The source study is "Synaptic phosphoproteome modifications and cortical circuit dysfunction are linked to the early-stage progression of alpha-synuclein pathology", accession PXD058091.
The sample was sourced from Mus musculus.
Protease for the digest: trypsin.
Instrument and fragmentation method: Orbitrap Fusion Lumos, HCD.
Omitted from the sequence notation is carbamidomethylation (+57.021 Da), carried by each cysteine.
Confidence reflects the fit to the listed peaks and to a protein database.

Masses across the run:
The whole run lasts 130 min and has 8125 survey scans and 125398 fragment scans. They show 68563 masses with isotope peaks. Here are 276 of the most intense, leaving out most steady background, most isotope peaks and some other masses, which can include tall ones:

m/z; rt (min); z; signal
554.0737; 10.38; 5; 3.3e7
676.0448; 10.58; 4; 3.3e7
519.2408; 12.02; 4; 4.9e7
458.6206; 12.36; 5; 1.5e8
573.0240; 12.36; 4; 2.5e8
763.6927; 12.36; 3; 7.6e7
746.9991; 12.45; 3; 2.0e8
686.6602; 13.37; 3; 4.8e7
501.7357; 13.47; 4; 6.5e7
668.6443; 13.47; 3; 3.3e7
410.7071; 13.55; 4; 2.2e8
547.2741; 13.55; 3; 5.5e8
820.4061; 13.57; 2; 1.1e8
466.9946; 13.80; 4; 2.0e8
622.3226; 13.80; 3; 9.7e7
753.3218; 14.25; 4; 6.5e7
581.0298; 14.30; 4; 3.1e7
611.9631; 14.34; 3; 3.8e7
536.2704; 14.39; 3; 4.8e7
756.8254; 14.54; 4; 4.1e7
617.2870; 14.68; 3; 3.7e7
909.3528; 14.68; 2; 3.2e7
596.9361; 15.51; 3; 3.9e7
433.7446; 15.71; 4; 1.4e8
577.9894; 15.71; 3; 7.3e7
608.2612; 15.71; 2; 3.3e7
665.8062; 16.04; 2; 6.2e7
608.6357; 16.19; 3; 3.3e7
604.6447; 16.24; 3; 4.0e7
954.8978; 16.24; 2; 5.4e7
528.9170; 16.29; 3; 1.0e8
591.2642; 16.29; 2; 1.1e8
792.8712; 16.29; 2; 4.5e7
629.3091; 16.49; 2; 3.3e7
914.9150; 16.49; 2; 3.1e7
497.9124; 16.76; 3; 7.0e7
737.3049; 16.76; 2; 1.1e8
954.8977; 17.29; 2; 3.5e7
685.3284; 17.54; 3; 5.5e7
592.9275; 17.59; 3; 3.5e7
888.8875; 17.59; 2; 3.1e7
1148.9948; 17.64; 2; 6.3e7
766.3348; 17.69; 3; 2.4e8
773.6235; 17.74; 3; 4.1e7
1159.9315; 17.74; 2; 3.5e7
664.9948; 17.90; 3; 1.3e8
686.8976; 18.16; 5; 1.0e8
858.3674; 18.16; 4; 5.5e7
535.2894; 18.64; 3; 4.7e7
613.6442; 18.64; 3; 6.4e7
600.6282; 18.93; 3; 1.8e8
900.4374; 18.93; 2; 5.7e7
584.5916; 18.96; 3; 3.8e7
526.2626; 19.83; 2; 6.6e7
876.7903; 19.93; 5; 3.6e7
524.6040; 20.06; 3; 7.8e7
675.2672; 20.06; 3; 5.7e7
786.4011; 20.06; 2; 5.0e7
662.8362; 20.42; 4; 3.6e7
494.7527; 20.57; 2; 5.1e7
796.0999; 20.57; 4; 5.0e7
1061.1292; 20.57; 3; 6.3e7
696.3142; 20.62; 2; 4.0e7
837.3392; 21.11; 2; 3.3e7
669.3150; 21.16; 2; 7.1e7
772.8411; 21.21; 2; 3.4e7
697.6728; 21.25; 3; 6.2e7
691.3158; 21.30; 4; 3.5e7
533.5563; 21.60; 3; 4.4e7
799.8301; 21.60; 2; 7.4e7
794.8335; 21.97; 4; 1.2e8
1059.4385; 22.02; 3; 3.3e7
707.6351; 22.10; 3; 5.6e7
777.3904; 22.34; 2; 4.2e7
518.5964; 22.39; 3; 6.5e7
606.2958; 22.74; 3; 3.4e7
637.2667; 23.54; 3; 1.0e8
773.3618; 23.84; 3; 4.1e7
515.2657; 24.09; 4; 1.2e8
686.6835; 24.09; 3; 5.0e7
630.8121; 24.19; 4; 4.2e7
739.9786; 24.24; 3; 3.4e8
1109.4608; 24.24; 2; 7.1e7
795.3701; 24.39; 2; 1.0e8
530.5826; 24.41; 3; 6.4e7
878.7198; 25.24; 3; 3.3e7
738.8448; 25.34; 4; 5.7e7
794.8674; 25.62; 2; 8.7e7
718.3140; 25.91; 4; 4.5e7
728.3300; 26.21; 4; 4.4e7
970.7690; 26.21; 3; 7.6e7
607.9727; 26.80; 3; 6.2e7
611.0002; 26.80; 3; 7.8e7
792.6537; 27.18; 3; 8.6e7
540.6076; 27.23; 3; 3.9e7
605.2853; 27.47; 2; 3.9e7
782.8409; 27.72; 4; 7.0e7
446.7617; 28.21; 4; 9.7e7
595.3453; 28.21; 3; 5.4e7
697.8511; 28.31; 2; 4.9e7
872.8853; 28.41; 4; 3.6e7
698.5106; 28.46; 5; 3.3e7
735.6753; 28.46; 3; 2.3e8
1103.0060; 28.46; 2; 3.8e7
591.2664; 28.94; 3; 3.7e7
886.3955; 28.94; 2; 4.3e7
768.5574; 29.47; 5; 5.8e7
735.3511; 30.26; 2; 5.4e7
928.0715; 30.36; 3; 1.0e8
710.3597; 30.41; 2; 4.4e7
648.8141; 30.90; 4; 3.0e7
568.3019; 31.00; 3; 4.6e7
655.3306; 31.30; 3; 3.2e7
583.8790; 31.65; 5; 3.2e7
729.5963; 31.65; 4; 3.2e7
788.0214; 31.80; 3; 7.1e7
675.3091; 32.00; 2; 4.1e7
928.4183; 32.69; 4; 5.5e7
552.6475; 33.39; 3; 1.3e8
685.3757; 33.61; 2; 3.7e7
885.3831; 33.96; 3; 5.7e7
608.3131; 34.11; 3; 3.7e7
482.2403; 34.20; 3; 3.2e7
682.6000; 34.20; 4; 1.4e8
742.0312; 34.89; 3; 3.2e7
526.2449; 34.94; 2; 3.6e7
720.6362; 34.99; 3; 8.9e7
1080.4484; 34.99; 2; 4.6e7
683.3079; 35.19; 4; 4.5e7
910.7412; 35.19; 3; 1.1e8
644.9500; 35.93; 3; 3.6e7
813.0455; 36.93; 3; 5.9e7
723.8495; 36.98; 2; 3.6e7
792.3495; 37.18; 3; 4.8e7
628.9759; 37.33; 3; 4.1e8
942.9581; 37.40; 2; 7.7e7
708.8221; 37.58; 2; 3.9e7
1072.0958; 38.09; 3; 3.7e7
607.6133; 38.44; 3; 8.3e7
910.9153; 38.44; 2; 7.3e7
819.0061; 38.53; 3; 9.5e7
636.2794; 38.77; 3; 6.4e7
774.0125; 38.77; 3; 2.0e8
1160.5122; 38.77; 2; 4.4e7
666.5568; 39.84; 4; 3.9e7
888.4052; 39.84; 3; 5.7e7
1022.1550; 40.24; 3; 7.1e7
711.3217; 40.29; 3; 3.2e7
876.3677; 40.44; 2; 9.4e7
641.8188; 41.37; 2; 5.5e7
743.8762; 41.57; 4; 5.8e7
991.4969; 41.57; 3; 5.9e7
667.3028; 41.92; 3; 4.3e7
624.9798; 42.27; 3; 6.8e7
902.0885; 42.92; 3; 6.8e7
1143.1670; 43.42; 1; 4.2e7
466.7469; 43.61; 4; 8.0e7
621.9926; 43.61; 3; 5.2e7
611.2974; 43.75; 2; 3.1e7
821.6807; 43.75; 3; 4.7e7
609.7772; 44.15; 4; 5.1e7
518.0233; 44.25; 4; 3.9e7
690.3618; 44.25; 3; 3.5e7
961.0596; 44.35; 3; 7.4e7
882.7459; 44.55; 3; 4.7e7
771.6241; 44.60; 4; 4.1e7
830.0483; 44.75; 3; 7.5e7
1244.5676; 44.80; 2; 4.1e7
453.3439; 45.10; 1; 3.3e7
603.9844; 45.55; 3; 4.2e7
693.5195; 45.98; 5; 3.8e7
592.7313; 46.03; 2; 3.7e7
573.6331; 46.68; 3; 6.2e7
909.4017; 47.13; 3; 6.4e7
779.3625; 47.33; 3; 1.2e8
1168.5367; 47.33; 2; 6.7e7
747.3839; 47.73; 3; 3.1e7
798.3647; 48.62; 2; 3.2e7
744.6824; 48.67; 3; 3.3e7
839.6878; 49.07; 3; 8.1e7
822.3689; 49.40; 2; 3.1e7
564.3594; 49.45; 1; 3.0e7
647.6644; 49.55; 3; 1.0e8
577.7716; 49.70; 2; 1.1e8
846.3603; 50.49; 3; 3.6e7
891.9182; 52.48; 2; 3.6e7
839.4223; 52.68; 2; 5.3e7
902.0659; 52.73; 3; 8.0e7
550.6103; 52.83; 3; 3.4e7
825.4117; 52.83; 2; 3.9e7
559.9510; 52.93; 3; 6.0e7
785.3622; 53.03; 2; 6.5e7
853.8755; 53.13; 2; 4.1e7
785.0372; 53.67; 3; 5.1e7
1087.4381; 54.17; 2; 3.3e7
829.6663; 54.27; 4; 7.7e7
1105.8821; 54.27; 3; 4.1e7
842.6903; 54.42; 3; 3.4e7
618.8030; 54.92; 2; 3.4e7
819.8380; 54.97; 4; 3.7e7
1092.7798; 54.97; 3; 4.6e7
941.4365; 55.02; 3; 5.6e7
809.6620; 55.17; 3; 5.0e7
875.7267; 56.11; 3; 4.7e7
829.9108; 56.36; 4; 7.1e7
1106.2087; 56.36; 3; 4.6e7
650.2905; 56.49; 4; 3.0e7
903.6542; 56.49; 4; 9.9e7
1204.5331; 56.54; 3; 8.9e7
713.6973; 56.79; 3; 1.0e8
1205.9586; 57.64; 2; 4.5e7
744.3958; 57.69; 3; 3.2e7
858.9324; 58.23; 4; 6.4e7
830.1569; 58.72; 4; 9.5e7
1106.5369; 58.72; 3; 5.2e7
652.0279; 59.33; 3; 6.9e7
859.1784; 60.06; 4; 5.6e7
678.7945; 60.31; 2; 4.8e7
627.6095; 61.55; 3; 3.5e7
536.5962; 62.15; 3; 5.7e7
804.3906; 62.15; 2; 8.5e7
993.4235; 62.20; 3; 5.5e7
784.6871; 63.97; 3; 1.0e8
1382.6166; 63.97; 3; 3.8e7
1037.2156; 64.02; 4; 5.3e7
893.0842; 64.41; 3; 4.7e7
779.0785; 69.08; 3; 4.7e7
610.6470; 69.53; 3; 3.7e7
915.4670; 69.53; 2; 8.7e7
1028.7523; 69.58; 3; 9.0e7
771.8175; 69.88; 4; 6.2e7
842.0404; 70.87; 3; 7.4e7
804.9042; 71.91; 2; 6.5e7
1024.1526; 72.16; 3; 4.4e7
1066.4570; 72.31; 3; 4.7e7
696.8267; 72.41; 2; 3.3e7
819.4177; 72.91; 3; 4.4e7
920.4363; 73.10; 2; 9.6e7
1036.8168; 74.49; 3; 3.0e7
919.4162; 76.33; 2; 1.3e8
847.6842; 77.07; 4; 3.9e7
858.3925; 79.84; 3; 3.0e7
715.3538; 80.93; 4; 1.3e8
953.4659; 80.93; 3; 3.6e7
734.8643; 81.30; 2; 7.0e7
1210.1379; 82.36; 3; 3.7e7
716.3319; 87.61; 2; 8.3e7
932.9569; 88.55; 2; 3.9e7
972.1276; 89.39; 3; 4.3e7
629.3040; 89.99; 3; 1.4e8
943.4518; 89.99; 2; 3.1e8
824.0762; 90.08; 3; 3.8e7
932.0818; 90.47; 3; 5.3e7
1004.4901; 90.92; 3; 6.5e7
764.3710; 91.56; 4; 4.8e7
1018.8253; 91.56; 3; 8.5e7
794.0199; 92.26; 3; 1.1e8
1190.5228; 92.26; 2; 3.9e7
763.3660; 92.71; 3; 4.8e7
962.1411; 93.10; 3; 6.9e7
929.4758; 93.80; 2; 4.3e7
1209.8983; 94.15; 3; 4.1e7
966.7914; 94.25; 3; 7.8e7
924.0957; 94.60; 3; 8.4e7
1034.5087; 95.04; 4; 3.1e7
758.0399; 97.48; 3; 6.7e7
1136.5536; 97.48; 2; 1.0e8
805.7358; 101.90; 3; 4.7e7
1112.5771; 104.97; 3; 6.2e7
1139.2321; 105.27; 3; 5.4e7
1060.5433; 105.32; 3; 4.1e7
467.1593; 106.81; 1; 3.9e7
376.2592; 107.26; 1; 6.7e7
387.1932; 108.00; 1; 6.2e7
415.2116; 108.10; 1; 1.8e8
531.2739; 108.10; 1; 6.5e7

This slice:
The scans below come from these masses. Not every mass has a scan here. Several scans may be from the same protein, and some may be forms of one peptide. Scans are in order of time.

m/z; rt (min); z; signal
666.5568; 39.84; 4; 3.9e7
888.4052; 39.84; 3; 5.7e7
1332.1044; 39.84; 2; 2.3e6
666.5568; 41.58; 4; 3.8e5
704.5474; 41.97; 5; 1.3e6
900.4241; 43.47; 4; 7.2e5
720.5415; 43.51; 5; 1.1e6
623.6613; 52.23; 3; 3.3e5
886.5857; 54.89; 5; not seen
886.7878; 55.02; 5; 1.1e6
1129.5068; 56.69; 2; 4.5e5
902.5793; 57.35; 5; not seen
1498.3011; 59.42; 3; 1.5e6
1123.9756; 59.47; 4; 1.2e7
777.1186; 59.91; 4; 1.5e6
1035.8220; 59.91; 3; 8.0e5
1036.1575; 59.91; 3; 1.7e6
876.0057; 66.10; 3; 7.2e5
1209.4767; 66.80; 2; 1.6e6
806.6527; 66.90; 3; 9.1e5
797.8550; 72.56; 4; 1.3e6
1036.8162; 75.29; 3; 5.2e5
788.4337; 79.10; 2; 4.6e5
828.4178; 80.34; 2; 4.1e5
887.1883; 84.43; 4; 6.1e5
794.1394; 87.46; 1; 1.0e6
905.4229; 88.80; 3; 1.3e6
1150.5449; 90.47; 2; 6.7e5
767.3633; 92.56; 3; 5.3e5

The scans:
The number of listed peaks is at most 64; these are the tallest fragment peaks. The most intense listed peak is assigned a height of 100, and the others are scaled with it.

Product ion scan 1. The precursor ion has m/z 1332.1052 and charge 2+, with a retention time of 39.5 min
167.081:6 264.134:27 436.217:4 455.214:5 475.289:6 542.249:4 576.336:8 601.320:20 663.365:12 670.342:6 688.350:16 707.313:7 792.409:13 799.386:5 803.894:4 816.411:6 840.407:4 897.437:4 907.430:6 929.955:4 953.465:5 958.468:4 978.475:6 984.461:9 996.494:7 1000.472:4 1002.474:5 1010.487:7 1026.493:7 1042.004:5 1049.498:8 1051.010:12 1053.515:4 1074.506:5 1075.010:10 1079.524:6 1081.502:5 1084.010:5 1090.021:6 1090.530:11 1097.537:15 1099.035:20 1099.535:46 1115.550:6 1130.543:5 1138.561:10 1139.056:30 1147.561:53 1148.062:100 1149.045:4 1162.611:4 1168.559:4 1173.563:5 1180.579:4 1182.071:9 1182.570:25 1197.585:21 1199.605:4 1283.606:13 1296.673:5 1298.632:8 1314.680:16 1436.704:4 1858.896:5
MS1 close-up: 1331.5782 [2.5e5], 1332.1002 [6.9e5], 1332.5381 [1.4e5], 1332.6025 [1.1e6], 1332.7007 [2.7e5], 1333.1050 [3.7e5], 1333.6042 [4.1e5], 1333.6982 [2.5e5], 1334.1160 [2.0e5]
First choice: MAS(ph)PPPSGPPSAAHTPFHQSPVEEK - 98%
Fragment ions:
1148.06  y22++ iso1
1147.56  y22++
1099.54  y21++ iso1
1139.06  y22-NH3++
1197.59  y10
1099.04  y21++
601.32  y5
688.35  y6
1090.53  y21-NH3++
1138.56  y22-H2O++
1182.07  y23-H3PO4++
1298.63  y11
707.31  b8-H3PO4
1090.02  y21-H2O++
816.41  y7
670.34  y6-H2O
1042.00  y20-NH3++
1858.90  y17
953.47  y8
455.21  internal PVEE
799.39  y7-NH3
929.96  y17++
958.47  y18++
436.22  internal PPPSG

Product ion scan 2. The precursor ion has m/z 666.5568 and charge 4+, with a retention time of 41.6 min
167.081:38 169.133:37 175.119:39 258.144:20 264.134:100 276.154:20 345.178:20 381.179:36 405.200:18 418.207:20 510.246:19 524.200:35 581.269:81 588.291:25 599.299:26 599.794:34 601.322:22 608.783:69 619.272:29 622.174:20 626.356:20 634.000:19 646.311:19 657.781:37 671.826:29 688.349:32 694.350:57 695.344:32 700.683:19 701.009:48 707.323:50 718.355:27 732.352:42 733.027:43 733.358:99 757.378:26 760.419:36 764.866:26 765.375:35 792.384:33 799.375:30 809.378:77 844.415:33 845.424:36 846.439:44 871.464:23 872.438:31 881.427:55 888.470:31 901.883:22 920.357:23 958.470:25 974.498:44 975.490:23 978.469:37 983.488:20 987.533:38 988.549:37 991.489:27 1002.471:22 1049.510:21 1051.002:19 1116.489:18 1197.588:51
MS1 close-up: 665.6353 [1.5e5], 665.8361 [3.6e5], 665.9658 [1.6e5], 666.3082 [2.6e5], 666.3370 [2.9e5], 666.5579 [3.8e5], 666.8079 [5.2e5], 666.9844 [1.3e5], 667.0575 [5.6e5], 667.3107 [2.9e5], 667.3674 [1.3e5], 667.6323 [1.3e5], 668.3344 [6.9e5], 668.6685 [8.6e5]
Same neutral mass as scan 1, in a different charge state, but 2 min later. The peaks in common include that scan's y5, y6, y10 and y18++.
First choice: MAS(ph)PPPSGPPSAAHTPFHQSPVEEK - 90%; MASPPPS(ph)GPPSAAHTPFHQSPVEEK - 10%
Fragment ions, taking the likeliest candidate:
733.36  b16-H3PO4++
881.43  y16++
1197.59  y10
707.32  b8-H3PO4
733.03  y21+++
765.38  y22+++
688.35  y6
872.44  y16-H2O++
799.38  y7-NH3
718.36  y12++
599.30  y10++
958.47  y18++
601.32  y5
258.14  y2-H2O
276.15  y2
700.68  y20+++
510.25  internal PFHQ
405.20  y3

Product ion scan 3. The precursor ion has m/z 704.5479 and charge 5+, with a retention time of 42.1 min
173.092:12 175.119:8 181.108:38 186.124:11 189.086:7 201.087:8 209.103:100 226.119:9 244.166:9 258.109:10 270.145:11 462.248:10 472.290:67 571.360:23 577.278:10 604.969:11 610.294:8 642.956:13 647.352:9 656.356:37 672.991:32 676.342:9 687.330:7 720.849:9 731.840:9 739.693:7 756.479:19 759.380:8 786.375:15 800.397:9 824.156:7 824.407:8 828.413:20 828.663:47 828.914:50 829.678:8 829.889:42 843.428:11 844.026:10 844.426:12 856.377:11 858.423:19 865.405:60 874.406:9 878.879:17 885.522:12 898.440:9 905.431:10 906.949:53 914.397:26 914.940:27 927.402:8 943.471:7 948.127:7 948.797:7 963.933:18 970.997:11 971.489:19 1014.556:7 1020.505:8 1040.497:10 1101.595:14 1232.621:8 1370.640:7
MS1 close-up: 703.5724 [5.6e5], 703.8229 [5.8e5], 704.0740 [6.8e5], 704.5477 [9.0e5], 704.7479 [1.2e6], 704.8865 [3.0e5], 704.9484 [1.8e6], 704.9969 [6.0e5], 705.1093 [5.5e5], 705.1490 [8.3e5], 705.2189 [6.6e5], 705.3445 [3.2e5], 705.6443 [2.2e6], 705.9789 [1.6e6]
First choice: HAPGVSKEDAEEQTVKPGPEEAMSEEGKVPLSR - 90%
Fragment ions:
209.10  b2
472.29  y4
906.95  y17++
181.11  a2
571.36  y5
858.42  y16++
756.48  y7
1101.60  y10
885.52  y8
604.97  y17+++
971.00  y18++
462.25  b5
226.12  internal APG
731.84  b14-NH3++
898.44  y17-NH3++
1232.62  y11
175.12  y1
948.13  y26+++
1014.56  y9

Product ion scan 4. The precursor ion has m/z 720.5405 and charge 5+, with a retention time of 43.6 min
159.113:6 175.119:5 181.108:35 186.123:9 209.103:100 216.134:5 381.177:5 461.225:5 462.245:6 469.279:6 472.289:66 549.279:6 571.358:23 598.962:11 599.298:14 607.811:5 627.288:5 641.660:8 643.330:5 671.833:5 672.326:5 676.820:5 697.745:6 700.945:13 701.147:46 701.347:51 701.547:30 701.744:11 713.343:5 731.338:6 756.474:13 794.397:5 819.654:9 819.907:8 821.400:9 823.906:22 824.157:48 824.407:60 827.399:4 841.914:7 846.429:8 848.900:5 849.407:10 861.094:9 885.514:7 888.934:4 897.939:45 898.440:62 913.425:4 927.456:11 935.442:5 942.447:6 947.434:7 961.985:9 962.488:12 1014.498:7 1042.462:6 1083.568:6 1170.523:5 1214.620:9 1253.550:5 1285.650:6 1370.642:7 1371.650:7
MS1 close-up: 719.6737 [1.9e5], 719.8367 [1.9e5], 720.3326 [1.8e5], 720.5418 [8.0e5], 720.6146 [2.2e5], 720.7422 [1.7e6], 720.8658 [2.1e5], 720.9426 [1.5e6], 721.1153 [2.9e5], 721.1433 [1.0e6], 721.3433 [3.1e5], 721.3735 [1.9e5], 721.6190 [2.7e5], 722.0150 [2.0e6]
Compared with scan 3, this peptide measures about 79.96 Da heavier. Recurring here: that scan's b2, b5, y1, y4, y5, y7 and y8.
First choice: HAPGVSKEDAEEQTVKPGPEEAMS(ph)EEGKVPLSR - 90%
Fragment ions:
209.10  b2
472.29  y4
898.44  y17-H3PO4++ iso1
701.35  precursor-H3PO4^5 iso2
701.15  precursor-H3PO4^5 iso1
897.94  y17-H3PO4++
181.11  a2
701.55  precursor-H3PO4^5 iso3
571.36  y5
756.47  y7
700.95  precursor-H3PO4^5
962.49  y18-H3PO4++ iso1
849.41  y16-H3PO4++
1214.62  y11-H3PO4
961.99  y18-H3PO4++
885.51  y8
462.25  b5
469.28  internal PGVSK
1285.65  y12-H3PO4
731.34  b14-H2O++
549.28  b6
607.81  y11-H3PO4++
175.12  y1
643.33  y12-H3PO4++
461.23  b9++
381.18  internal PGPE

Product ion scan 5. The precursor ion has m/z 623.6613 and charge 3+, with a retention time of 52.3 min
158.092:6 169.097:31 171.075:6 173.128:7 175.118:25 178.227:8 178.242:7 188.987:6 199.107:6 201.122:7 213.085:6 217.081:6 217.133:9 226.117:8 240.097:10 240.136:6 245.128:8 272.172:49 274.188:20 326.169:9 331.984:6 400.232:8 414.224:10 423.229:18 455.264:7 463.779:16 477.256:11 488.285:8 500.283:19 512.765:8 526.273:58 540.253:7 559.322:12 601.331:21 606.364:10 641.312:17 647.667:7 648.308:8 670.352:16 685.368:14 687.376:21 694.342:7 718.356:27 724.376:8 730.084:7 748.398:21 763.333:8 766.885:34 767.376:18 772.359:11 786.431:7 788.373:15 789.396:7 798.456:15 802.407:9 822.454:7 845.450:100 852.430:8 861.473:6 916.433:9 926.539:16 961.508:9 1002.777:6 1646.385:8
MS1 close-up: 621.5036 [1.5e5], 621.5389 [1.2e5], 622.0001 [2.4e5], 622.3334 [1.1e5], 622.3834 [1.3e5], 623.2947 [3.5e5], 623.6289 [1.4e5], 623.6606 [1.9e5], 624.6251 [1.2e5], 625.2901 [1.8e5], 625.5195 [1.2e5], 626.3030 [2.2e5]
First choice: KFS(ph)KPDLKPFTPEVR - 99%
Fragment ions:
845.45  y7
175.12  y1
748.40  y6
601.33  y5
274.19  y2
500.28  y4
423.23  y7++
463.78  b8-H3PO4++
926.54  b8-H3PO4
798.46  b7-H3PO4
685.37  b6-H3PO4
414.22  y7-H2O++
326.17  internal PDL
512.77  b8++
789.40  b13-H2O++
158.09  y1-NH3
213.09  b3-H2O++

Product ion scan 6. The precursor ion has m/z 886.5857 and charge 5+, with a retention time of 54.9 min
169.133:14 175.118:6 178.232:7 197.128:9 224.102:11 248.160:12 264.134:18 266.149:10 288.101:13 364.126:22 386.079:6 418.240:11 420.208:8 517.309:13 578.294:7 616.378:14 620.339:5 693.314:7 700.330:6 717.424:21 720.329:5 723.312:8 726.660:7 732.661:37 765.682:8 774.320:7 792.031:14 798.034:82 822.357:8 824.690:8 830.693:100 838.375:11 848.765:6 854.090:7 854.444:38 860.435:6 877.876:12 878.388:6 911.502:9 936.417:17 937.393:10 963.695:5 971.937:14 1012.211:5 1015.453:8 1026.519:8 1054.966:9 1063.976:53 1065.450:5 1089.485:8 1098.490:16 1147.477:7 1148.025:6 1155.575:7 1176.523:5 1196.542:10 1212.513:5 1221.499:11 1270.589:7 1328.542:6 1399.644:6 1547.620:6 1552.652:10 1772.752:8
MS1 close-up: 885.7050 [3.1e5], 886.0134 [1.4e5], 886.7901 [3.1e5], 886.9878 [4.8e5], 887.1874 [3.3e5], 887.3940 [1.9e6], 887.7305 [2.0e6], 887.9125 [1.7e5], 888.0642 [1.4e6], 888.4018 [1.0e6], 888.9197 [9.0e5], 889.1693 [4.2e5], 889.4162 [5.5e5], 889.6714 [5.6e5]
First choice: M(ox)AS(ph)PPPSGPPSAAHTPFHQSPVEEKSEPQDFQEDSWGDTK - 40%; M(ox)ASPPPSGPPSAAHTPFHQS(ph)PVEEKSEPQDFQEDSWGDTK - 10%
Fragment ions, taking the likeliest candidate:
288.10  b3-H3PO4
248.16  y2
1552.65  y13
937.39  y8
723.31  b8-H3PO4
420.21  y4
693.31  y6
386.08  b3
1065.45  y9
1212.51  y10

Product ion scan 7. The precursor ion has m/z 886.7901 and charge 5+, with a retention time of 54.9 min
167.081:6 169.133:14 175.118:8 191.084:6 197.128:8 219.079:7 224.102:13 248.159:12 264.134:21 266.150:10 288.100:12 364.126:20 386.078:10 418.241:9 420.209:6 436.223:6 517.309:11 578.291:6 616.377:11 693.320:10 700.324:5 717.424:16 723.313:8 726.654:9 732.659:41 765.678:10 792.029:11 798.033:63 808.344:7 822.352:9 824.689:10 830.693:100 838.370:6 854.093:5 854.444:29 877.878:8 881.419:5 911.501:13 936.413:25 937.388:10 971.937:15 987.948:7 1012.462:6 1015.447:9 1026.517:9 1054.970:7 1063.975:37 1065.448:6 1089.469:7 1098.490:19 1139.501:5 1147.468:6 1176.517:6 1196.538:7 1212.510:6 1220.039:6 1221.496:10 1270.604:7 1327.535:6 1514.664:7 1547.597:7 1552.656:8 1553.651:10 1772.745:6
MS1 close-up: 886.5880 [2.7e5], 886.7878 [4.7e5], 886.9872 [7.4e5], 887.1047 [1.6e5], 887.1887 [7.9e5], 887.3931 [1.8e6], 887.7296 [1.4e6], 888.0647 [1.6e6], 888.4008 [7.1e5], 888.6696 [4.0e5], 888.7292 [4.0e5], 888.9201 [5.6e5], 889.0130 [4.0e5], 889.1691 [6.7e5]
First choice: M(ox)AS(ph)PPPSGPPSAAHTPFHQSPVEEKSEPQDFQEDSWGDTK via the M+1 peak - 50%; M(ox)ASPPPSGPPSAAHTPFHQS(ph)PVEEKSEPQDFQEDSWGDTK via the M+1 peak - 20%; M(ox)ASPPPSGPPSAAHT(ph)PFHQSPVEEKSEPQDFQEDSWGDTK via the M+1 peak - 5%; M(ox)ASPPPSGPPSAAHTPFHQSPVEEKS(ph)EPQDFQEDSWGDTK via the M+1 peak - 5%
Fragment ions, taking the likeliest candidate:
248.16  y2
288.10  b3-H3PO4
937.39  y8
693.32  y6
386.08  b3
1553.65  y13 iso1
1552.66  y13
723.31  b8-H3PO4
219.08  b2
808.34  y7
420.21  y4
1212.51  y10
191.08  a2
1065.45  y9
1327.54  y11

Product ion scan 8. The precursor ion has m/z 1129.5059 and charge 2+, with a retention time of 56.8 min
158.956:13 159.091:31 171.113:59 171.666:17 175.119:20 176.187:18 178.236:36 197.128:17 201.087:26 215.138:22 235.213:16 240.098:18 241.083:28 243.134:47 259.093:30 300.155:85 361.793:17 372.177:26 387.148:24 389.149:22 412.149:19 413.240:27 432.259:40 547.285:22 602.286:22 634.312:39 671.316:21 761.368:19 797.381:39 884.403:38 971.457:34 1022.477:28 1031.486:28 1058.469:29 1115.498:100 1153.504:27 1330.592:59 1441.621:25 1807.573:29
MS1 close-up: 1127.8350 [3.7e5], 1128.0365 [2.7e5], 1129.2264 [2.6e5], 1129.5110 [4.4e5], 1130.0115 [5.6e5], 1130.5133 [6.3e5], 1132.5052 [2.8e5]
First choice: VAELEEEQSQGSSSYSDWVK - 99%
Fragment ions:
1115.50  y10
300.16  b3
1330.59  y12
171.11  b2
243.13  internal EL
432.26  y3
634.31  y5
797.38  y6
884.40  y7
971.46  y8
159.09  W immonium
259.09  internal EE
1058.47  y9
241.08  internal EE-H2O
413.24  b4
201.09  internal AE
372.18  internal ELE
1441.62  y13-NH3
387.15  internal EEQ
547.29  y4
215.14  internal EL-CO
671.32  b6

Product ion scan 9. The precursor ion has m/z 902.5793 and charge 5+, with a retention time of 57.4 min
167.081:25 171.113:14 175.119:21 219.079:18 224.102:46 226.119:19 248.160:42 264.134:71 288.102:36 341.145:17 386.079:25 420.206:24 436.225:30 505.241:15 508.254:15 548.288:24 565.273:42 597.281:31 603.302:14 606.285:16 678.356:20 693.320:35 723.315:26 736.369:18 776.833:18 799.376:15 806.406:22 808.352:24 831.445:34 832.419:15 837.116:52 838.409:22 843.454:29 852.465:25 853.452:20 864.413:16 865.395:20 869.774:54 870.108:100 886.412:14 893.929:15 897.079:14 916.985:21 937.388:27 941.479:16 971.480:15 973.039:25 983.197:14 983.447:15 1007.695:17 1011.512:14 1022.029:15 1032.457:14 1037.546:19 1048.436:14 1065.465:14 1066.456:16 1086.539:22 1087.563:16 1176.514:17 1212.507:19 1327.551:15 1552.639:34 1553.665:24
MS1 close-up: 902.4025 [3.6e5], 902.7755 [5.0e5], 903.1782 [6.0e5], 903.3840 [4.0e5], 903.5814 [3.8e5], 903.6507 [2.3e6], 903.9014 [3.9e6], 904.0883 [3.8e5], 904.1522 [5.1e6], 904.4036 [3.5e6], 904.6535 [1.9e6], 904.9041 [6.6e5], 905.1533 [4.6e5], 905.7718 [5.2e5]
First choice: M(ox)AS(ph)PPPSGPPSAAHTPFHQS(ph)PVEEKSEPQDFQEDSWGDTK - 50%; M(ox)AS(ph)PPPSGPPSAAHT(ph)PFHQSPVEEKSEPQDFQEDSWGDTK - 15%; M(ox)AS(ph)PPPSGPPSAAHTPFHQSPVEEKS(ph)EPQDFQEDSWGDTK - 10%; M(ox)AS(ph)PPPSGPPS(ph)AAHTPFHQSPVEEKSEPQDFQEDSWGDTK - 5%
Fragment ions, taking the likeliest candidate:
565.27  internal PSAAHT
248.16  y2
288.10  b3-H3PO4
693.32  y6
1552.64  y13
937.39  y8
723.32  b8-H3PO4
386.08  b3
420.21  y4
808.35  y7
1212.51  y10
219.08  b2
776.83  y13++
341.15  internal PQD
606.29  y5
1327.55  y11
1048.44  y9-NH3
1065.47  y9

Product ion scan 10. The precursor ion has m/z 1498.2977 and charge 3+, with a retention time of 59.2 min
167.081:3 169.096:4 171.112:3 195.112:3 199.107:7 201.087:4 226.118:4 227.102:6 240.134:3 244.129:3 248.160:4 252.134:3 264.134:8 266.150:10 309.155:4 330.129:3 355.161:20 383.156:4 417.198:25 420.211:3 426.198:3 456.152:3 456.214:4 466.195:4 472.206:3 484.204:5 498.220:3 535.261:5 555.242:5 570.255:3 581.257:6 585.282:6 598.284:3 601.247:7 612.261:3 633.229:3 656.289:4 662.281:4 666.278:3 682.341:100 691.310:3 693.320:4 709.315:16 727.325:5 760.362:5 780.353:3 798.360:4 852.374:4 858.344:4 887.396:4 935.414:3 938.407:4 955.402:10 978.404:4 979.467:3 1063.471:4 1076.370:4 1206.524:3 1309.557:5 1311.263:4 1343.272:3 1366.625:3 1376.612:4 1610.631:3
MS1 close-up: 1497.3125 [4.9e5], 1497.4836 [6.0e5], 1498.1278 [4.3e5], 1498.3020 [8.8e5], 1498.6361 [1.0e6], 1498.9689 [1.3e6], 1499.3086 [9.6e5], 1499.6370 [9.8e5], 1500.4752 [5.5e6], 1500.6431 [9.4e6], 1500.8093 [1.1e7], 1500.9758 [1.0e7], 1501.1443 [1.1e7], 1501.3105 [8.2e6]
First choice: MAS(ph)PPPSGPPSAAHTPFHQS(ph)PVEEKSEPQDFQEDSWGDTK - 15%; MAS(ph)PPPSGPPSAAHTPFHQSPVEEKS(ph)EPQDFQEDSWGDTK - 10%; MAS(ph)PPPSGPPSAAHT(ph)PFHQSPVEEKSEPQDFQEDSWGDTK - 5%
Fragment ions, taking the likeliest candidate:
1309.56  y11-H2O
693.32  y6
248.16  y2
420.21  y4

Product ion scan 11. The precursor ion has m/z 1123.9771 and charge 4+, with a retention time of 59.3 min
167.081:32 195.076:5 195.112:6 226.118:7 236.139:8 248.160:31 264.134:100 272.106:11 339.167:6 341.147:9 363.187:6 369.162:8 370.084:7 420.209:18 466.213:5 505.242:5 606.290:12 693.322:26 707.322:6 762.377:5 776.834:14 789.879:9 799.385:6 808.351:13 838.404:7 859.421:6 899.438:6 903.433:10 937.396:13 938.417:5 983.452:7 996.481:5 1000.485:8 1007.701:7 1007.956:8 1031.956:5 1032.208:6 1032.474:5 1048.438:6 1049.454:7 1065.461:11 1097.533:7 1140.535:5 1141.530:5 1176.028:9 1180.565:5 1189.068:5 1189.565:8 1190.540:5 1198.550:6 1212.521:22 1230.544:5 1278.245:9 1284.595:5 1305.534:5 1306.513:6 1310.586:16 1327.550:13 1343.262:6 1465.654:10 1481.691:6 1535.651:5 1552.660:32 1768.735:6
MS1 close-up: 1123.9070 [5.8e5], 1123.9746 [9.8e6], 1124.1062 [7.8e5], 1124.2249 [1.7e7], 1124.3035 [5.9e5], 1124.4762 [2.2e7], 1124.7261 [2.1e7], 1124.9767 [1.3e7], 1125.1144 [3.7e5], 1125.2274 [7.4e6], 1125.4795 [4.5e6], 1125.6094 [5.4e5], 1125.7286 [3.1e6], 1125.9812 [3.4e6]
First choice: MAS(ph)PPPSGPPSAAHTPFHQS(ph)PVEEKSEPQDFQEDSWGDTK - 50%; MAS(ph)PPPSGPPSAAHT(ph)PFHQSPVEEKSEPQDFQEDSWGDTK - 25%; MAS(ph)PPPSGPPS(ph)AAHTPFHQSPVEEKSEPQDFQEDSWGDTK - 10%
Fragment ions, taking the likeliest candidate:
1552.66  y13
248.16  y2
693.32  y6
1212.52  y10
420.21  y4
1310.59  y35+++
776.83  y13++
1327.55  y11
937.40  y8
808.35  y7
606.29  y5
272.11  b3-H3PO4
1065.46  y9
341.15  internal PQD
1176.03  y20++
369.16  b4-H3PO4
370.08  b3
226.12  internal PQ
363.19  y3
707.32  b8-H3PO4
1768.74  y15
339.17  internal PPSG
195.11  internal PP
466.21  b5-H3PO4

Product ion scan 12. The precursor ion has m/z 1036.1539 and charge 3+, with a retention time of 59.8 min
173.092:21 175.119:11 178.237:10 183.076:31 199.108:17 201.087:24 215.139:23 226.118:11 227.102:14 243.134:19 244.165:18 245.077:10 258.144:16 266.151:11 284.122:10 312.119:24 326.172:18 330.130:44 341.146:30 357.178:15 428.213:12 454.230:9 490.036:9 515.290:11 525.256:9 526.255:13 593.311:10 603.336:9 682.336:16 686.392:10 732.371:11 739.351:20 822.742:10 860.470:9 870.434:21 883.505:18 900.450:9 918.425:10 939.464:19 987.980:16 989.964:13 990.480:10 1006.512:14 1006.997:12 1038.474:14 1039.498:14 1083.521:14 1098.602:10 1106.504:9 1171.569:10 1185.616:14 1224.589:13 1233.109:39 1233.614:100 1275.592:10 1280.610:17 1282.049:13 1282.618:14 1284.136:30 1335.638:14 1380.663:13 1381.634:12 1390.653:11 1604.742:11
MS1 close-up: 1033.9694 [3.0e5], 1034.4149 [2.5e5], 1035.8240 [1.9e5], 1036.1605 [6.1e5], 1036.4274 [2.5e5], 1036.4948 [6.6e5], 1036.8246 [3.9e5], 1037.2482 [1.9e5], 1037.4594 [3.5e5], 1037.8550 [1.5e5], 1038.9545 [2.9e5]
First choice: EAELT(ph)PENIAAAREESEPEVKEDVIEK via the M+1 peak - 60%; EAELTPENIAAAREES(ph)EPEVKEDVIEK via the M+1 peak - 20%; EAELT(ph)PEN(deam)IAAAREESEPEVKEDVIEK - 10%
Fragment ions, taking the likeliest candidate:
1233.61  y22-NH3++ iso1
330.13  b3
1233.11  y22-NH3++
183.08  b2-H2O
341.15  internal PEN
312.12  b3-H2O
201.09  b2
173.09  a2
326.17  internal PEV
258.14  y2-H2O
357.18  internal ENI
1185.62  y10
1006.51  y18-NH3++
526.26  b5-H3PO4
428.21  internal ENIA
732.37  y6
593.31  y10++
860.47  y7
603.34  y5
454.23  internal PENI

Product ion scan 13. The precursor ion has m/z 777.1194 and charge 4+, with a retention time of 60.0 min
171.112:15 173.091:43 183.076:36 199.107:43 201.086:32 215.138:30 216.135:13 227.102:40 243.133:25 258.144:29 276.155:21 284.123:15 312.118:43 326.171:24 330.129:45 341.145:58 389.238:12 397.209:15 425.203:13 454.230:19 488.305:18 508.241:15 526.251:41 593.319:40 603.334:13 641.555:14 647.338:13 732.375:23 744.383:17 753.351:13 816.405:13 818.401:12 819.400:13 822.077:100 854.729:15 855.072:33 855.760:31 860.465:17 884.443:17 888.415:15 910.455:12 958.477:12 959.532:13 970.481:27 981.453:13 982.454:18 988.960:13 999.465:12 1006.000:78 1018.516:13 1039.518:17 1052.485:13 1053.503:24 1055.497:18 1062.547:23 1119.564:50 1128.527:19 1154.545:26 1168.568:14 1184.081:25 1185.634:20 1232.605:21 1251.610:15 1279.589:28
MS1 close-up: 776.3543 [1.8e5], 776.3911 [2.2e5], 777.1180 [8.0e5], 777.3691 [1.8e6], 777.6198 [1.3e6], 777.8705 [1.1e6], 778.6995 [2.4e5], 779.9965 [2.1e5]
First choice: EAELTPENIAAAREES(ph)EPEVKEDVIEK - 99%
Fragment ions:
1006.00  y18-H3PO4++
341.15  internal PEN
1119.56  y20-H3PO4++
330.13  b3
173.09  a2
199.11  internal TP
312.12  b3-H2O
526.25  b5-H2O
227.10  internal PE
593.32  y10++
183.08  b2-H2O
201.09  b2
215.14  internal LT
258.14  y2-H2O
970.48  y17-H3PO4++
1184.08  y21-H3PO4++
243.13  internal EL
326.17  internal PEV
732.38  y6
1062.55  y19-H3PO4++
276.16  y2
1232.61  y22-H3PO4++
1185.63  y10
454.23  internal PENI
488.31  y4
860.47  y7
888.42  y23+++
171.11  internal TP-CO
854.73  y22+++
1168.57  y20++
959.53  y8
425.20  b4-H2O
603.33  y5
389.24  y3

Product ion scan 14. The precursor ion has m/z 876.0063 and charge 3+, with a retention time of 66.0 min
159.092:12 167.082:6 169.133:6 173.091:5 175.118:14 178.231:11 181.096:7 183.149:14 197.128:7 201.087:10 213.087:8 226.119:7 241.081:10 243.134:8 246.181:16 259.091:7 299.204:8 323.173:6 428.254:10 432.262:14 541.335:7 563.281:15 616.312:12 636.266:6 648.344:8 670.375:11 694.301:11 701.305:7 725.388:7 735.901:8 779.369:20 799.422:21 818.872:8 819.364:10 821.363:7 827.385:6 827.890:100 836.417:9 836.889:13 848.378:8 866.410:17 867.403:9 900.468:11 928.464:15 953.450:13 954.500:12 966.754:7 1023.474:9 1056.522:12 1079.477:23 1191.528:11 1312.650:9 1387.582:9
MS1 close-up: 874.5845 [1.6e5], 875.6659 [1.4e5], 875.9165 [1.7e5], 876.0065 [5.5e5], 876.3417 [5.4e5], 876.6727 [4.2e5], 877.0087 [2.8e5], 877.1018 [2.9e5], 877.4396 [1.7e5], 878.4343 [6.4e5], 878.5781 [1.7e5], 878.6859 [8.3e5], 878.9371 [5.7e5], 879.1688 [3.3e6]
First choice: KVAELEEEQS(ph)QGS(ph)SSYS(ph)DWVK - 65%; KVAELEEEQS(ph)QGSS(ph)SYS(ph)DWVK - 15%; KVAELEEEQSQGS(ph)S(ph)SYS(ph)DWVK - 5%
Fragment ions, taking the likeliest candidate:
799.42  b7
779.37  y6-H3PO4
866.41  y7-H3PO4
246.18  y2
563.28  b10-H3PO4++
928.46  b8
432.26  y3
953.45  y8-H3PO4
159.09  W immonium
1056.52  b9
616.31  y5-H3PO4
670.38  b6
900.47  a8
428.25  b4
299.20  b3
541.34  b5

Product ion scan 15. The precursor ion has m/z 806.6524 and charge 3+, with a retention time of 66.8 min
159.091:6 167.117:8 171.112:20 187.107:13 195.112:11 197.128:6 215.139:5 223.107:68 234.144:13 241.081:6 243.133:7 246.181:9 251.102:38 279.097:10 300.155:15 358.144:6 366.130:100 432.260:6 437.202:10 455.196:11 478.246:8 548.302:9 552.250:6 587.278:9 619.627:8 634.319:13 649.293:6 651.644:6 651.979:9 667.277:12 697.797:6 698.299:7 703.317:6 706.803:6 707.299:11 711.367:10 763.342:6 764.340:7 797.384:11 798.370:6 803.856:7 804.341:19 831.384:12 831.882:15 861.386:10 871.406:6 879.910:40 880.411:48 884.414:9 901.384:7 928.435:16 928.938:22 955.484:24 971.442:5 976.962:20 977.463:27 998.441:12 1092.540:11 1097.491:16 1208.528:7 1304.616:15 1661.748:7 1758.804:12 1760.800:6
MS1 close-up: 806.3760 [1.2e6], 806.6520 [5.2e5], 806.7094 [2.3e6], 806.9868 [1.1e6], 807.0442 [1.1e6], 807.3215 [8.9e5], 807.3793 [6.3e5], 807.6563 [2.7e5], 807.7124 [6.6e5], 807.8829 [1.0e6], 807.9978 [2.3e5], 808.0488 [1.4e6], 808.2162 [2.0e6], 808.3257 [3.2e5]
Compared with scan 8, this peptide measures about 159.94 Da heavier. The peaks in common include that scan's b2, b3, y3, y5, y6, y7 and y8.
First choice: VAELEEEQS(ph)QGS(ph)SSYSDWVK - 85%
Fragment ions:
171.11  b2
1097.49  y10-H3PO4
300.16  b3
634.32  y5
797.38  y6
884.41  y7
246.18  y2
432.26  y3
159.09  W immonium
971.44  y8
Likely co-fragmented peptide: SYDVPPPPMEPDHPFYSNISK (3+, m/z 806.38): y2 234.14, b2 251.10, b3 366.13, y5 548.30, y6 711.37, y8 955.48, y9 1092.54, y15 1758.80

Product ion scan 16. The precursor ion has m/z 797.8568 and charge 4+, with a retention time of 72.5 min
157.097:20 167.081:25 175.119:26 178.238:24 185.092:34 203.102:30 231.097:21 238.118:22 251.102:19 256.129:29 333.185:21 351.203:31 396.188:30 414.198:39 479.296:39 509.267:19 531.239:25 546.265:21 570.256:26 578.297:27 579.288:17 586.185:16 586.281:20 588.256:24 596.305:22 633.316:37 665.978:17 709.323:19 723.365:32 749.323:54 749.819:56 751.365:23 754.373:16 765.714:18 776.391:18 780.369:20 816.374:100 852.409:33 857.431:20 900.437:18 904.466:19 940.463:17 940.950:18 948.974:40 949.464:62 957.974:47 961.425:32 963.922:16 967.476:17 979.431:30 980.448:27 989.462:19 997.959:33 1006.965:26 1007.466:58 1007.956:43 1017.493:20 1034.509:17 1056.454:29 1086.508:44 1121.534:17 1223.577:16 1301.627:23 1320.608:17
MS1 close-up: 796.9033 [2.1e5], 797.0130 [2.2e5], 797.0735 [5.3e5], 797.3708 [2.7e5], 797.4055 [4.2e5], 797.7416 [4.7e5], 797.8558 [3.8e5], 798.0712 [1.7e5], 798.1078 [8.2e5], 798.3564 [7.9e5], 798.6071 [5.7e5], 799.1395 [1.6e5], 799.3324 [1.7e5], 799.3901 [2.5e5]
First choice: TEATQGLDYVPSAGTIS(ph)PTSS(ph)LEEDKGFK - 55%; TEATQGLDYVPSAGT(ph)ISPTSS(ph)LEEDKGFK - 15%; TEATQGLDYVPS(ph)AGTISPTSS(ph)LEEDKGFK - 10%; TEATQGLDYVPSAGTIS(ph)PTS(ph)SLEEDKGFK - 5%
Fragment ions, taking the likeliest candidate:
816.37  b8
1007.47  y19-H3PO4++ iso1
414.20  internal QGLD
479.30  y4
852.41  y7
961.43  b9-H2O
723.37  y6
351.20  y3
203.10  a2
979.43  b9
256.13  internal PSA
570.26  b6-H2O
1006.97  y19-H3PO4++
531.24  b5
588.26  b6
238.12  internal PSA-H2O
231.10  b2
709.32  y12++
1034.51  y9-H3PO4
1121.53  y10-H3PO4
963.92  y17++

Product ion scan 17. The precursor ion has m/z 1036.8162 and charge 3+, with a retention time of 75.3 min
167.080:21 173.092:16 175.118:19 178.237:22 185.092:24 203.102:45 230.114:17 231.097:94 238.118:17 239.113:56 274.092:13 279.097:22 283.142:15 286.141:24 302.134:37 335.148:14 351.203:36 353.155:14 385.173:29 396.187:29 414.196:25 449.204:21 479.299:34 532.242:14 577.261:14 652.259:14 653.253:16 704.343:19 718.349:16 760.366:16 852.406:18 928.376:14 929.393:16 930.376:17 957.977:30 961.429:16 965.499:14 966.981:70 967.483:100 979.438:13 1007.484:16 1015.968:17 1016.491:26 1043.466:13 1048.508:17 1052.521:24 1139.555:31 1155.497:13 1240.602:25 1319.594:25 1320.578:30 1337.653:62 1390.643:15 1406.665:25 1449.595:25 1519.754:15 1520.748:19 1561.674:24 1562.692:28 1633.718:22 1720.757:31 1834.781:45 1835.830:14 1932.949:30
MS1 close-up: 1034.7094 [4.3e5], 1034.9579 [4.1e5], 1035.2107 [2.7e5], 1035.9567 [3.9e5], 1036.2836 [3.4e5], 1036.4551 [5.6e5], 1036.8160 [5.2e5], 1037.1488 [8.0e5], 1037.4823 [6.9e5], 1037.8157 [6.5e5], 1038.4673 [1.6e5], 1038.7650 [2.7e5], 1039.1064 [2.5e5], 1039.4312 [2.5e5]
First choice: TEATQGLDYVPSAGTIS(ph)PTSSLEEDKGFK - 95%
Fragment ions:
967.48  y19-H3PO4++ iso1
231.10  b2
966.98  y19-H3PO4++
1337.65  y12
203.10  a2
302.13  b3
351.20  y3
479.30  y4
1139.56  y10
1932.95  y19-H3PO4
385.17  b4-H2O
1240.60  y11
414.20  internal QGLD
1406.67  y13-H3PO4
286.14  internal GLD
1052.52  y9
449.20  internal GLDY
1520.75  y14-H3PO4 iso1
852.41  y7
230.11  internal AGT
1015.97  y19++
961.43  b9-H2O
1390.64  b14
1519.75  y14-H3PO4
965.50  y8
979.44  b9

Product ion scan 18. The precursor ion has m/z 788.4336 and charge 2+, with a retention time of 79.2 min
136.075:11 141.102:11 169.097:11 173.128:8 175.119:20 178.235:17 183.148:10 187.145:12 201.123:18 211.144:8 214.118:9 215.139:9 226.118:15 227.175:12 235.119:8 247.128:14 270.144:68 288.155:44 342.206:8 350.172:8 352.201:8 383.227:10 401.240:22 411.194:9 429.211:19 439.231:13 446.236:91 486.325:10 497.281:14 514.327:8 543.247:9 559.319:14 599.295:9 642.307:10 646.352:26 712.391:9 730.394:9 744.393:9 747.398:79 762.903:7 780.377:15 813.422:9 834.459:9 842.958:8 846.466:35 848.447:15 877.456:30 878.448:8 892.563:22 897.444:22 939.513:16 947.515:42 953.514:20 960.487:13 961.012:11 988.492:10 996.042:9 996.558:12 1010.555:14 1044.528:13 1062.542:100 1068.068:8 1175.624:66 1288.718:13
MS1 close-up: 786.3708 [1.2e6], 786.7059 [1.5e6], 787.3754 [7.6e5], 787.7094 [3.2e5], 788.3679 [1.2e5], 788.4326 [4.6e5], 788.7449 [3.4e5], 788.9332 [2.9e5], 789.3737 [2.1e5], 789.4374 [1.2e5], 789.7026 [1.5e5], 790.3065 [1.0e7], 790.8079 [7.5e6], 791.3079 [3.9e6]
First choice: SSLLLDTVTSIPSSR - 99%
Fragment ions:
1062.54  y10
446.24  y4
747.40  y7
270.14  b3-H2O
1175.62  y11
288.16  b3
947.52  y9
846.47  y8
646.35  y6
401.24  b4
175.12  y1
429.21  y4-NH3
201.12  internal SL
559.32  y5
1288.72  y12
1044.53  y10-H2O
227.18  internal LL
383.23  b4-H2O
486.33  a5
183.15  internal IP-CO
730.39  b7
712.39  b7-H2O
173.13  internal SL-CO
514.33  b5
211.14  internal IP

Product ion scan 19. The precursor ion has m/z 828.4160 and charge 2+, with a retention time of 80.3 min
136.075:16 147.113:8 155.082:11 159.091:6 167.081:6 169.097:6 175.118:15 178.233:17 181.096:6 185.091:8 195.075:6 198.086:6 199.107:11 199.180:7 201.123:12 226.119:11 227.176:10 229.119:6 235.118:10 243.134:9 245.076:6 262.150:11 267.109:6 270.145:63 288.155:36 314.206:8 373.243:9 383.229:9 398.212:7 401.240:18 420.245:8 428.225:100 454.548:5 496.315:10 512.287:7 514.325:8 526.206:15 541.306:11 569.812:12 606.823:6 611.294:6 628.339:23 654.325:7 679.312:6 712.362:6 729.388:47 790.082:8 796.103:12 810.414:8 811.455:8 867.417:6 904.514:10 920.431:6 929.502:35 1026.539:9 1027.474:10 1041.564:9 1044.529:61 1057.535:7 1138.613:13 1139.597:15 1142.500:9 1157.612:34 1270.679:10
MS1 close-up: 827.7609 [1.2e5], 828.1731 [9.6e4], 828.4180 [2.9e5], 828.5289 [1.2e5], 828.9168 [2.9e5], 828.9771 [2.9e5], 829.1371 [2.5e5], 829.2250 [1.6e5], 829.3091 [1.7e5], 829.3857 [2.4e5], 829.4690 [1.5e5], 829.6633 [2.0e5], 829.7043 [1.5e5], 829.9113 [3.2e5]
Against scan 18, the neutral mass is about 79.96 Da heavier. Shared peaks include scan 18's b3, b4, b5 and y1. Shifted by that mass: that scan's y4 to 526.21, y9 to 1027.47, y10 to 1142.50.
First choice: SSLLLDTVTSIPS(ph)SR - 80%; SSLLLDTVTSIPSS(ph)R - 15%
Fragment ions, taking the likeliest candidate:
428.23  y4-H3PO4
270.15  b3-H2O
1044.53  y10-H3PO4
729.39  y7-H3PO4
288.16  b3
929.50  y9-H3PO4
1157.61  y11-H3PO4
628.34  y6-H3PO4
401.24  b4
526.21  y4
175.12  y1
201.12  internal SL
262.15  y2
541.31  y5-H3PO4
1027.47  y9
227.18  internal LL
1270.68  y12-H3PO4
496.32  b5-H2O
1142.50  y10
383.23  b4-H2O
373.24  a4
811.46  b8-H2O
514.33  b5
314.21  internal SLL
199.18  internal LL-CO
229.12  internal LD

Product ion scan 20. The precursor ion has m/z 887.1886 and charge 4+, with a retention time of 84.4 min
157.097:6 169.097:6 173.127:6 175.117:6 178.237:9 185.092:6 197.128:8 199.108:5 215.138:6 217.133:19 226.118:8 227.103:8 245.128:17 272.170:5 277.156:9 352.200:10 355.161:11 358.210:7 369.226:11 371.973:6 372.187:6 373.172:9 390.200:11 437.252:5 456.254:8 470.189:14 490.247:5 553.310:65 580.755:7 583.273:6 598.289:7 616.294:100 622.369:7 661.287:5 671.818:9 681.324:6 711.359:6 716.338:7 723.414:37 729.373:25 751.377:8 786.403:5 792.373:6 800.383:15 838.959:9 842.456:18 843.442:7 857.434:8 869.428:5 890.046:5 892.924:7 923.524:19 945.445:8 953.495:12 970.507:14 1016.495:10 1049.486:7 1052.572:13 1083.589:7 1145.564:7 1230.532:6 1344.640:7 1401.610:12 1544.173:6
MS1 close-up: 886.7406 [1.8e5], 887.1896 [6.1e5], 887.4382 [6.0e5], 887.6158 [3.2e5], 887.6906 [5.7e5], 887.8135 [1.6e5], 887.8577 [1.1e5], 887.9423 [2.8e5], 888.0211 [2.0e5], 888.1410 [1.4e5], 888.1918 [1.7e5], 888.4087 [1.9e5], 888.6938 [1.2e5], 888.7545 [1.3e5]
First choice: VPLSRS(ph)PQAQDTLGSLAGGQTGCTIQLLPEQDK - 70%; VPLS(ph)RSPQAQDTLGSLAGGQTGCTIQLLPEQDK - 20%
Fragment ions, taking the likeliest candidate:
616.29  y5
729.37  y6
842.46  y7
800.38  b7-NH3
970.51  y8
953.50  y8-NH3
355.16  internal PEQ
390.20  y3
1016.50  b9
373.17  y3-NH3
671.82  b12-H2O++
945.45  b8
197.13  b2
622.37  b6-H3PO4
1083.59  y9
598.29  y5-H2O
892.92  b17-NH3++
372.19  y3-H2O
711.36  y6-H2O

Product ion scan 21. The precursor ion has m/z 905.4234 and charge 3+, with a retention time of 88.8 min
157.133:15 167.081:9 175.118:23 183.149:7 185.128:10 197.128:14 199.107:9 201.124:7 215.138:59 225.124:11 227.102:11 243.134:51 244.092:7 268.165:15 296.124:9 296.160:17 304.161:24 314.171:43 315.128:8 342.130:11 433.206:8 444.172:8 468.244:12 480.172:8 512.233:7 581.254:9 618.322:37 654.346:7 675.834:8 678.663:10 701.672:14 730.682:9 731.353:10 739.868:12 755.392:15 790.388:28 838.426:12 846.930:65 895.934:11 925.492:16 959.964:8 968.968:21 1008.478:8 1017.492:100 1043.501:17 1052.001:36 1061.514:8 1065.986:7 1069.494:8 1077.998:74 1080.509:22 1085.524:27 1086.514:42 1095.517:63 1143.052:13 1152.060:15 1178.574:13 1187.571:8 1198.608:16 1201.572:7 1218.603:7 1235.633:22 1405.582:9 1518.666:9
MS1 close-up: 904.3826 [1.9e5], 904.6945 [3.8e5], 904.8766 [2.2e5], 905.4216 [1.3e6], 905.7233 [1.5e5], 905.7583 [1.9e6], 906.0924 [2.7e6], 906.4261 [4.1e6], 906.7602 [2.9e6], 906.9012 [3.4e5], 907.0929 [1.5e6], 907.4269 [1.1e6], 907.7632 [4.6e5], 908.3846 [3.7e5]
First choice: ELALSS(ph)PEDLTQDFEELKREER - 98%
Fragment ions:
1017.49  y16++
846.93  y13++
1095.52  y18-H3PO4++
215.14  a2
243.13  b2
314.17  b3
618.32  y9++
1052.00  y17-H3PO4++
790.39  y12++
304.16  y2
175.12  y1
1235.63  y9
968.97  y15++
296.16  b3-H2O
1152.06  y19-H3PO4++
157.13  internal LA-CO
739.87  y11++
342.13  internal PED
227.10  internal PE
225.12  b2-H2O
895.93  y14-NH3++
731.35  y11-NH3++
185.13  internal LA
199.11  internal PE-CO
675.83  y10++
959.96  y15-H2O++
433.21  y3
1008.48  y16-H2O++
1187.57  y20-H3PO4++
1218.60  y9-NH3
201.12  internal LS
244.09  internal QD
Likely co-fragmented peptide: ADQELMTYSHDNIICGITSVSFSK (3+, m/z 906.09): b3 315.13, b4 444.17, y4 468.24, y6 654.35, y7 755.39, y9 925.49, y10 1085.52, y11 1198.61

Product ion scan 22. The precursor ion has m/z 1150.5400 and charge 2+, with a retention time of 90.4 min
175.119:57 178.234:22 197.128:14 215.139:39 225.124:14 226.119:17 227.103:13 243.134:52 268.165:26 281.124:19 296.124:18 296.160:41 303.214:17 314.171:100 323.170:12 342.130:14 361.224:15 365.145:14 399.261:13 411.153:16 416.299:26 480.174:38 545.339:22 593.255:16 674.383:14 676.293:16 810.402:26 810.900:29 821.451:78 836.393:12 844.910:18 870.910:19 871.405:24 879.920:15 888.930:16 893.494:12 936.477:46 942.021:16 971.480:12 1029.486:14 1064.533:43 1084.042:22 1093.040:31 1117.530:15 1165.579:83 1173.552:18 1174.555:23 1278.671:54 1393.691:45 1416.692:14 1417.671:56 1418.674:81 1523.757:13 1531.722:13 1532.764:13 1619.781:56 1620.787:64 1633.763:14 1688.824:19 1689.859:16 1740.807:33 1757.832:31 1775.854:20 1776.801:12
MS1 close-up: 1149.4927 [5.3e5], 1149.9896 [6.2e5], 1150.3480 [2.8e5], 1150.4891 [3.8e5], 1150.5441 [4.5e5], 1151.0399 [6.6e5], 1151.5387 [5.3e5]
Relative to scan 21, this peptide measures about 414.18 Da lighter. Recurring here: scan 21's b2, b3 and y1. Moved by the same mass, divided by the ion's charge: that scan's y9 to 821.45 (y6 here), y16++ to 810.40 (y13++ here).
First choice: ELALSS(ph)PEDLTQDFEELKR - 98%
Fragment ions:
314.17  b3
1165.58  y9
821.45  y6
1620.79  y13 iso1
175.12  y1
1619.78  y13
1278.67  y10
243.13  b2
936.48  y7
1393.69  y11
1064.53  y8
296.16  b3-H2O
215.14  a2
810.90  y13++ iso1
416.30  y3
810.40  y13++
545.34  y4
1775.85  y15-H3PO4
1688.82  y14-H3PO4
844.91  y14-H3PO4++
303.21  y2
674.38  y5
342.13  internal PED
1029.49  y17++
225.12  b2-H2O
227.10  internal PE

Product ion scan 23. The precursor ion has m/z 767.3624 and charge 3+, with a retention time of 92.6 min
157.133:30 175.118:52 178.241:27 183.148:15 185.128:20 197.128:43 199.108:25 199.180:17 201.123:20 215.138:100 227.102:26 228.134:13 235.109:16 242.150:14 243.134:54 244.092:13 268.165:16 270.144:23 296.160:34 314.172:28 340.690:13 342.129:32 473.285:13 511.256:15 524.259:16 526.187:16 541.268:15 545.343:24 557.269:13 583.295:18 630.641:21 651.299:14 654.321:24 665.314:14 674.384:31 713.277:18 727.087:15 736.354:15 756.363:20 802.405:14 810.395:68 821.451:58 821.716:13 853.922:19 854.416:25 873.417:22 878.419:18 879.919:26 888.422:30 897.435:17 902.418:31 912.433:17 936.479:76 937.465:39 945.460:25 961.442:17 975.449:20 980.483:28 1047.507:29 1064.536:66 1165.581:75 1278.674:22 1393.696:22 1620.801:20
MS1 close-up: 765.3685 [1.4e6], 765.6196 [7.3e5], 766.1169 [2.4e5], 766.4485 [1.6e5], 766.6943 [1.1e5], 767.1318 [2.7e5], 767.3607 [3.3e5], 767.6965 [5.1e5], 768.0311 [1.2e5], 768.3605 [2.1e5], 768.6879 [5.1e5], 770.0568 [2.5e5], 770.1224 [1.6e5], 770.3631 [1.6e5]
Same neutral mass as scan 22, at another charge, but 2 min later. A modification may sit on another residue here, which would move the fragments between the two sites. Shared peaks include scan 22's y5, y6, y7, y8, y9, y10, y11 and y13++.
First choice: ELALS(ph)SPEDLTQDFEELKR - 60%; ELALSS(ph)PEDLTQDFEELKR - 40%
Fragment ions, taking the likeliest candidate:
215.14  a2
936.48  y7
1165.58  y9
810.40  y13++
1064.54  y8
821.45  y6
243.13  b2
175.12  y1
296.16  b3-H2O
342.13  internal PED
674.38  y5
888.42  y15-H3PO4++
157.13  internal LA-CO
1047.51  y8-NH3
314.17  b3
980.48  y17-H3PO4++
227.10  internal PE
854.42  y14++ iso1
199.11  internal PE-CO
545.34  y4
1393.70  y11
1278.67  y10
185.13  internal LA
853.92  y14++
583.30  y9++
524.26  y8-NH3++
244.09  internal QD

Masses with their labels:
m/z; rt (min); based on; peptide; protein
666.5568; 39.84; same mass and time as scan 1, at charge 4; MAS(ph)PPPSGPPSAAHTPFHQSPVEEK; Map1a
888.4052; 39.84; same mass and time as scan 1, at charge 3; MAS(ph)PPPSGPPSAAHTPFHQSPVEEK; Map1a
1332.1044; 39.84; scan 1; MAS(ph)PPPSGPPSAAHTPFHQSPVEEK; Map1a
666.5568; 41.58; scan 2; MAS(ph)PPPSGPPSAAHTPFHQSPVEEK (site uncertain); Map1a
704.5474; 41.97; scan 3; HAPGVSKEDAEEQTVKPGPEEAMSEEGKVPLSR; Map1a
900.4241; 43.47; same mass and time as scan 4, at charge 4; HAPGVSKEDAEEQTVKPGPEEAMS(ph)EEGKVPLSR; Map1a
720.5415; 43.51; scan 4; HAPGVSKEDAEEQTVKPGPEEAMS(ph)EEGKVPLSR; Map1a
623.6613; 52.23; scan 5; KFS(ph)KPDLKPFTPEVR; Map1a
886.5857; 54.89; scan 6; M(ox)AS(ph)PPPSGPPSAAHTPFHQSPVEEKSEPQDFQEDSWGDTK (only a guess); Map1a, if the peptide is right
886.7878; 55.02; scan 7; M(ox)AS(ph)PPPSGPPSAAHTPFHQSPVEEKSEPQDFQEDSWGDTK via the M+1 peak (site uncertain); Map1a
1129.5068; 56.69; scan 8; VAELEEEQSQGSSSYSDWVK; Map1a
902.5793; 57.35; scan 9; M(ox)AS(ph)PPPSGPPSAAHTPFHQS(ph)PVEEKSEPQDFQEDSWGDTK (site uncertain); Map1a
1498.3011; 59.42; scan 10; MAS(ph)PPPSGPPSAAHTPFHQS(ph)PVEEKSEPQDFQEDSWGDTK (only a guess); Map1a, if the peptide is right
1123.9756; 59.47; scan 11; MAS(ph)PPPSGPPSAAHTPFHQS(ph)PVEEKSEPQDFQEDSWGDTK (site uncertain); Map1a
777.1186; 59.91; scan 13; EAELTPENIAAAREES(ph)EPEVKEDVIEK; Map1a
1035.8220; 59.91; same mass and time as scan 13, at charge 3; EAELTPENIAAAREES(ph)EPEVKEDVIEK; Map1a
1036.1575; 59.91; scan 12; EAELT(ph)PENIAAAREESEPEVKEDVIEK via the M+1 peak (modification uncertain); Map1a
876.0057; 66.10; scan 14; KVAELEEEQS(ph)QGS(ph)SSYS(ph)DWVK (site uncertain); Map1a
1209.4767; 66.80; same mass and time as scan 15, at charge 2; VAELEEEQS(ph)QGS(ph)SSYSDWVK; Map1a
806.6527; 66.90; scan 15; VAELEEEQS(ph)QGS(ph)SSYSDWVK; Map1a
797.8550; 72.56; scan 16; TEATQGLDYVPSAGTIS(ph)PTSS(ph)LEEDKGFK (site uncertain); Map1a
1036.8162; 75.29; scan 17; TEATQGLDYVPSAGTIS(ph)PTSSLEEDKGFK; Map1a
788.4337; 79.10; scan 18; SSLLLDTVTSIPSSR; Map1a
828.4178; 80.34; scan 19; SSLLLDTVTSIPS(ph)SR (site uncertain); Map1a
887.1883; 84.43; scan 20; VPLSRS(ph)PQAQDTLGSLAGGQTGCTIQLLPEQDK (site uncertain); Map1a
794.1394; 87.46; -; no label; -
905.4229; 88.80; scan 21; ELALSS(ph)PEDLTQDFEELKREER; Map1a
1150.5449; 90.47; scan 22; ELALSS(ph)PEDLTQDFEELKR; Map1a
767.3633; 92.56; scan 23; ELALS(ph)SPEDLTQDFEELKR (site uncertain); Map1a

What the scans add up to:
- Scans 1, 2, 3, 4, 5, 7, 8, 9, 11, 12, 13, 14, 15, 16, 17, 18, 19, 20, 21, 22 and 23: 12 peptides of Microtubule-associated protein 1A (Map1a, Q9QYR6). These scans cover residues 105-125, 458-472, 522-543, 629-655, 864-907 and 989-1089 of its 2776 residues. Scans 6 and 10 may belong here too.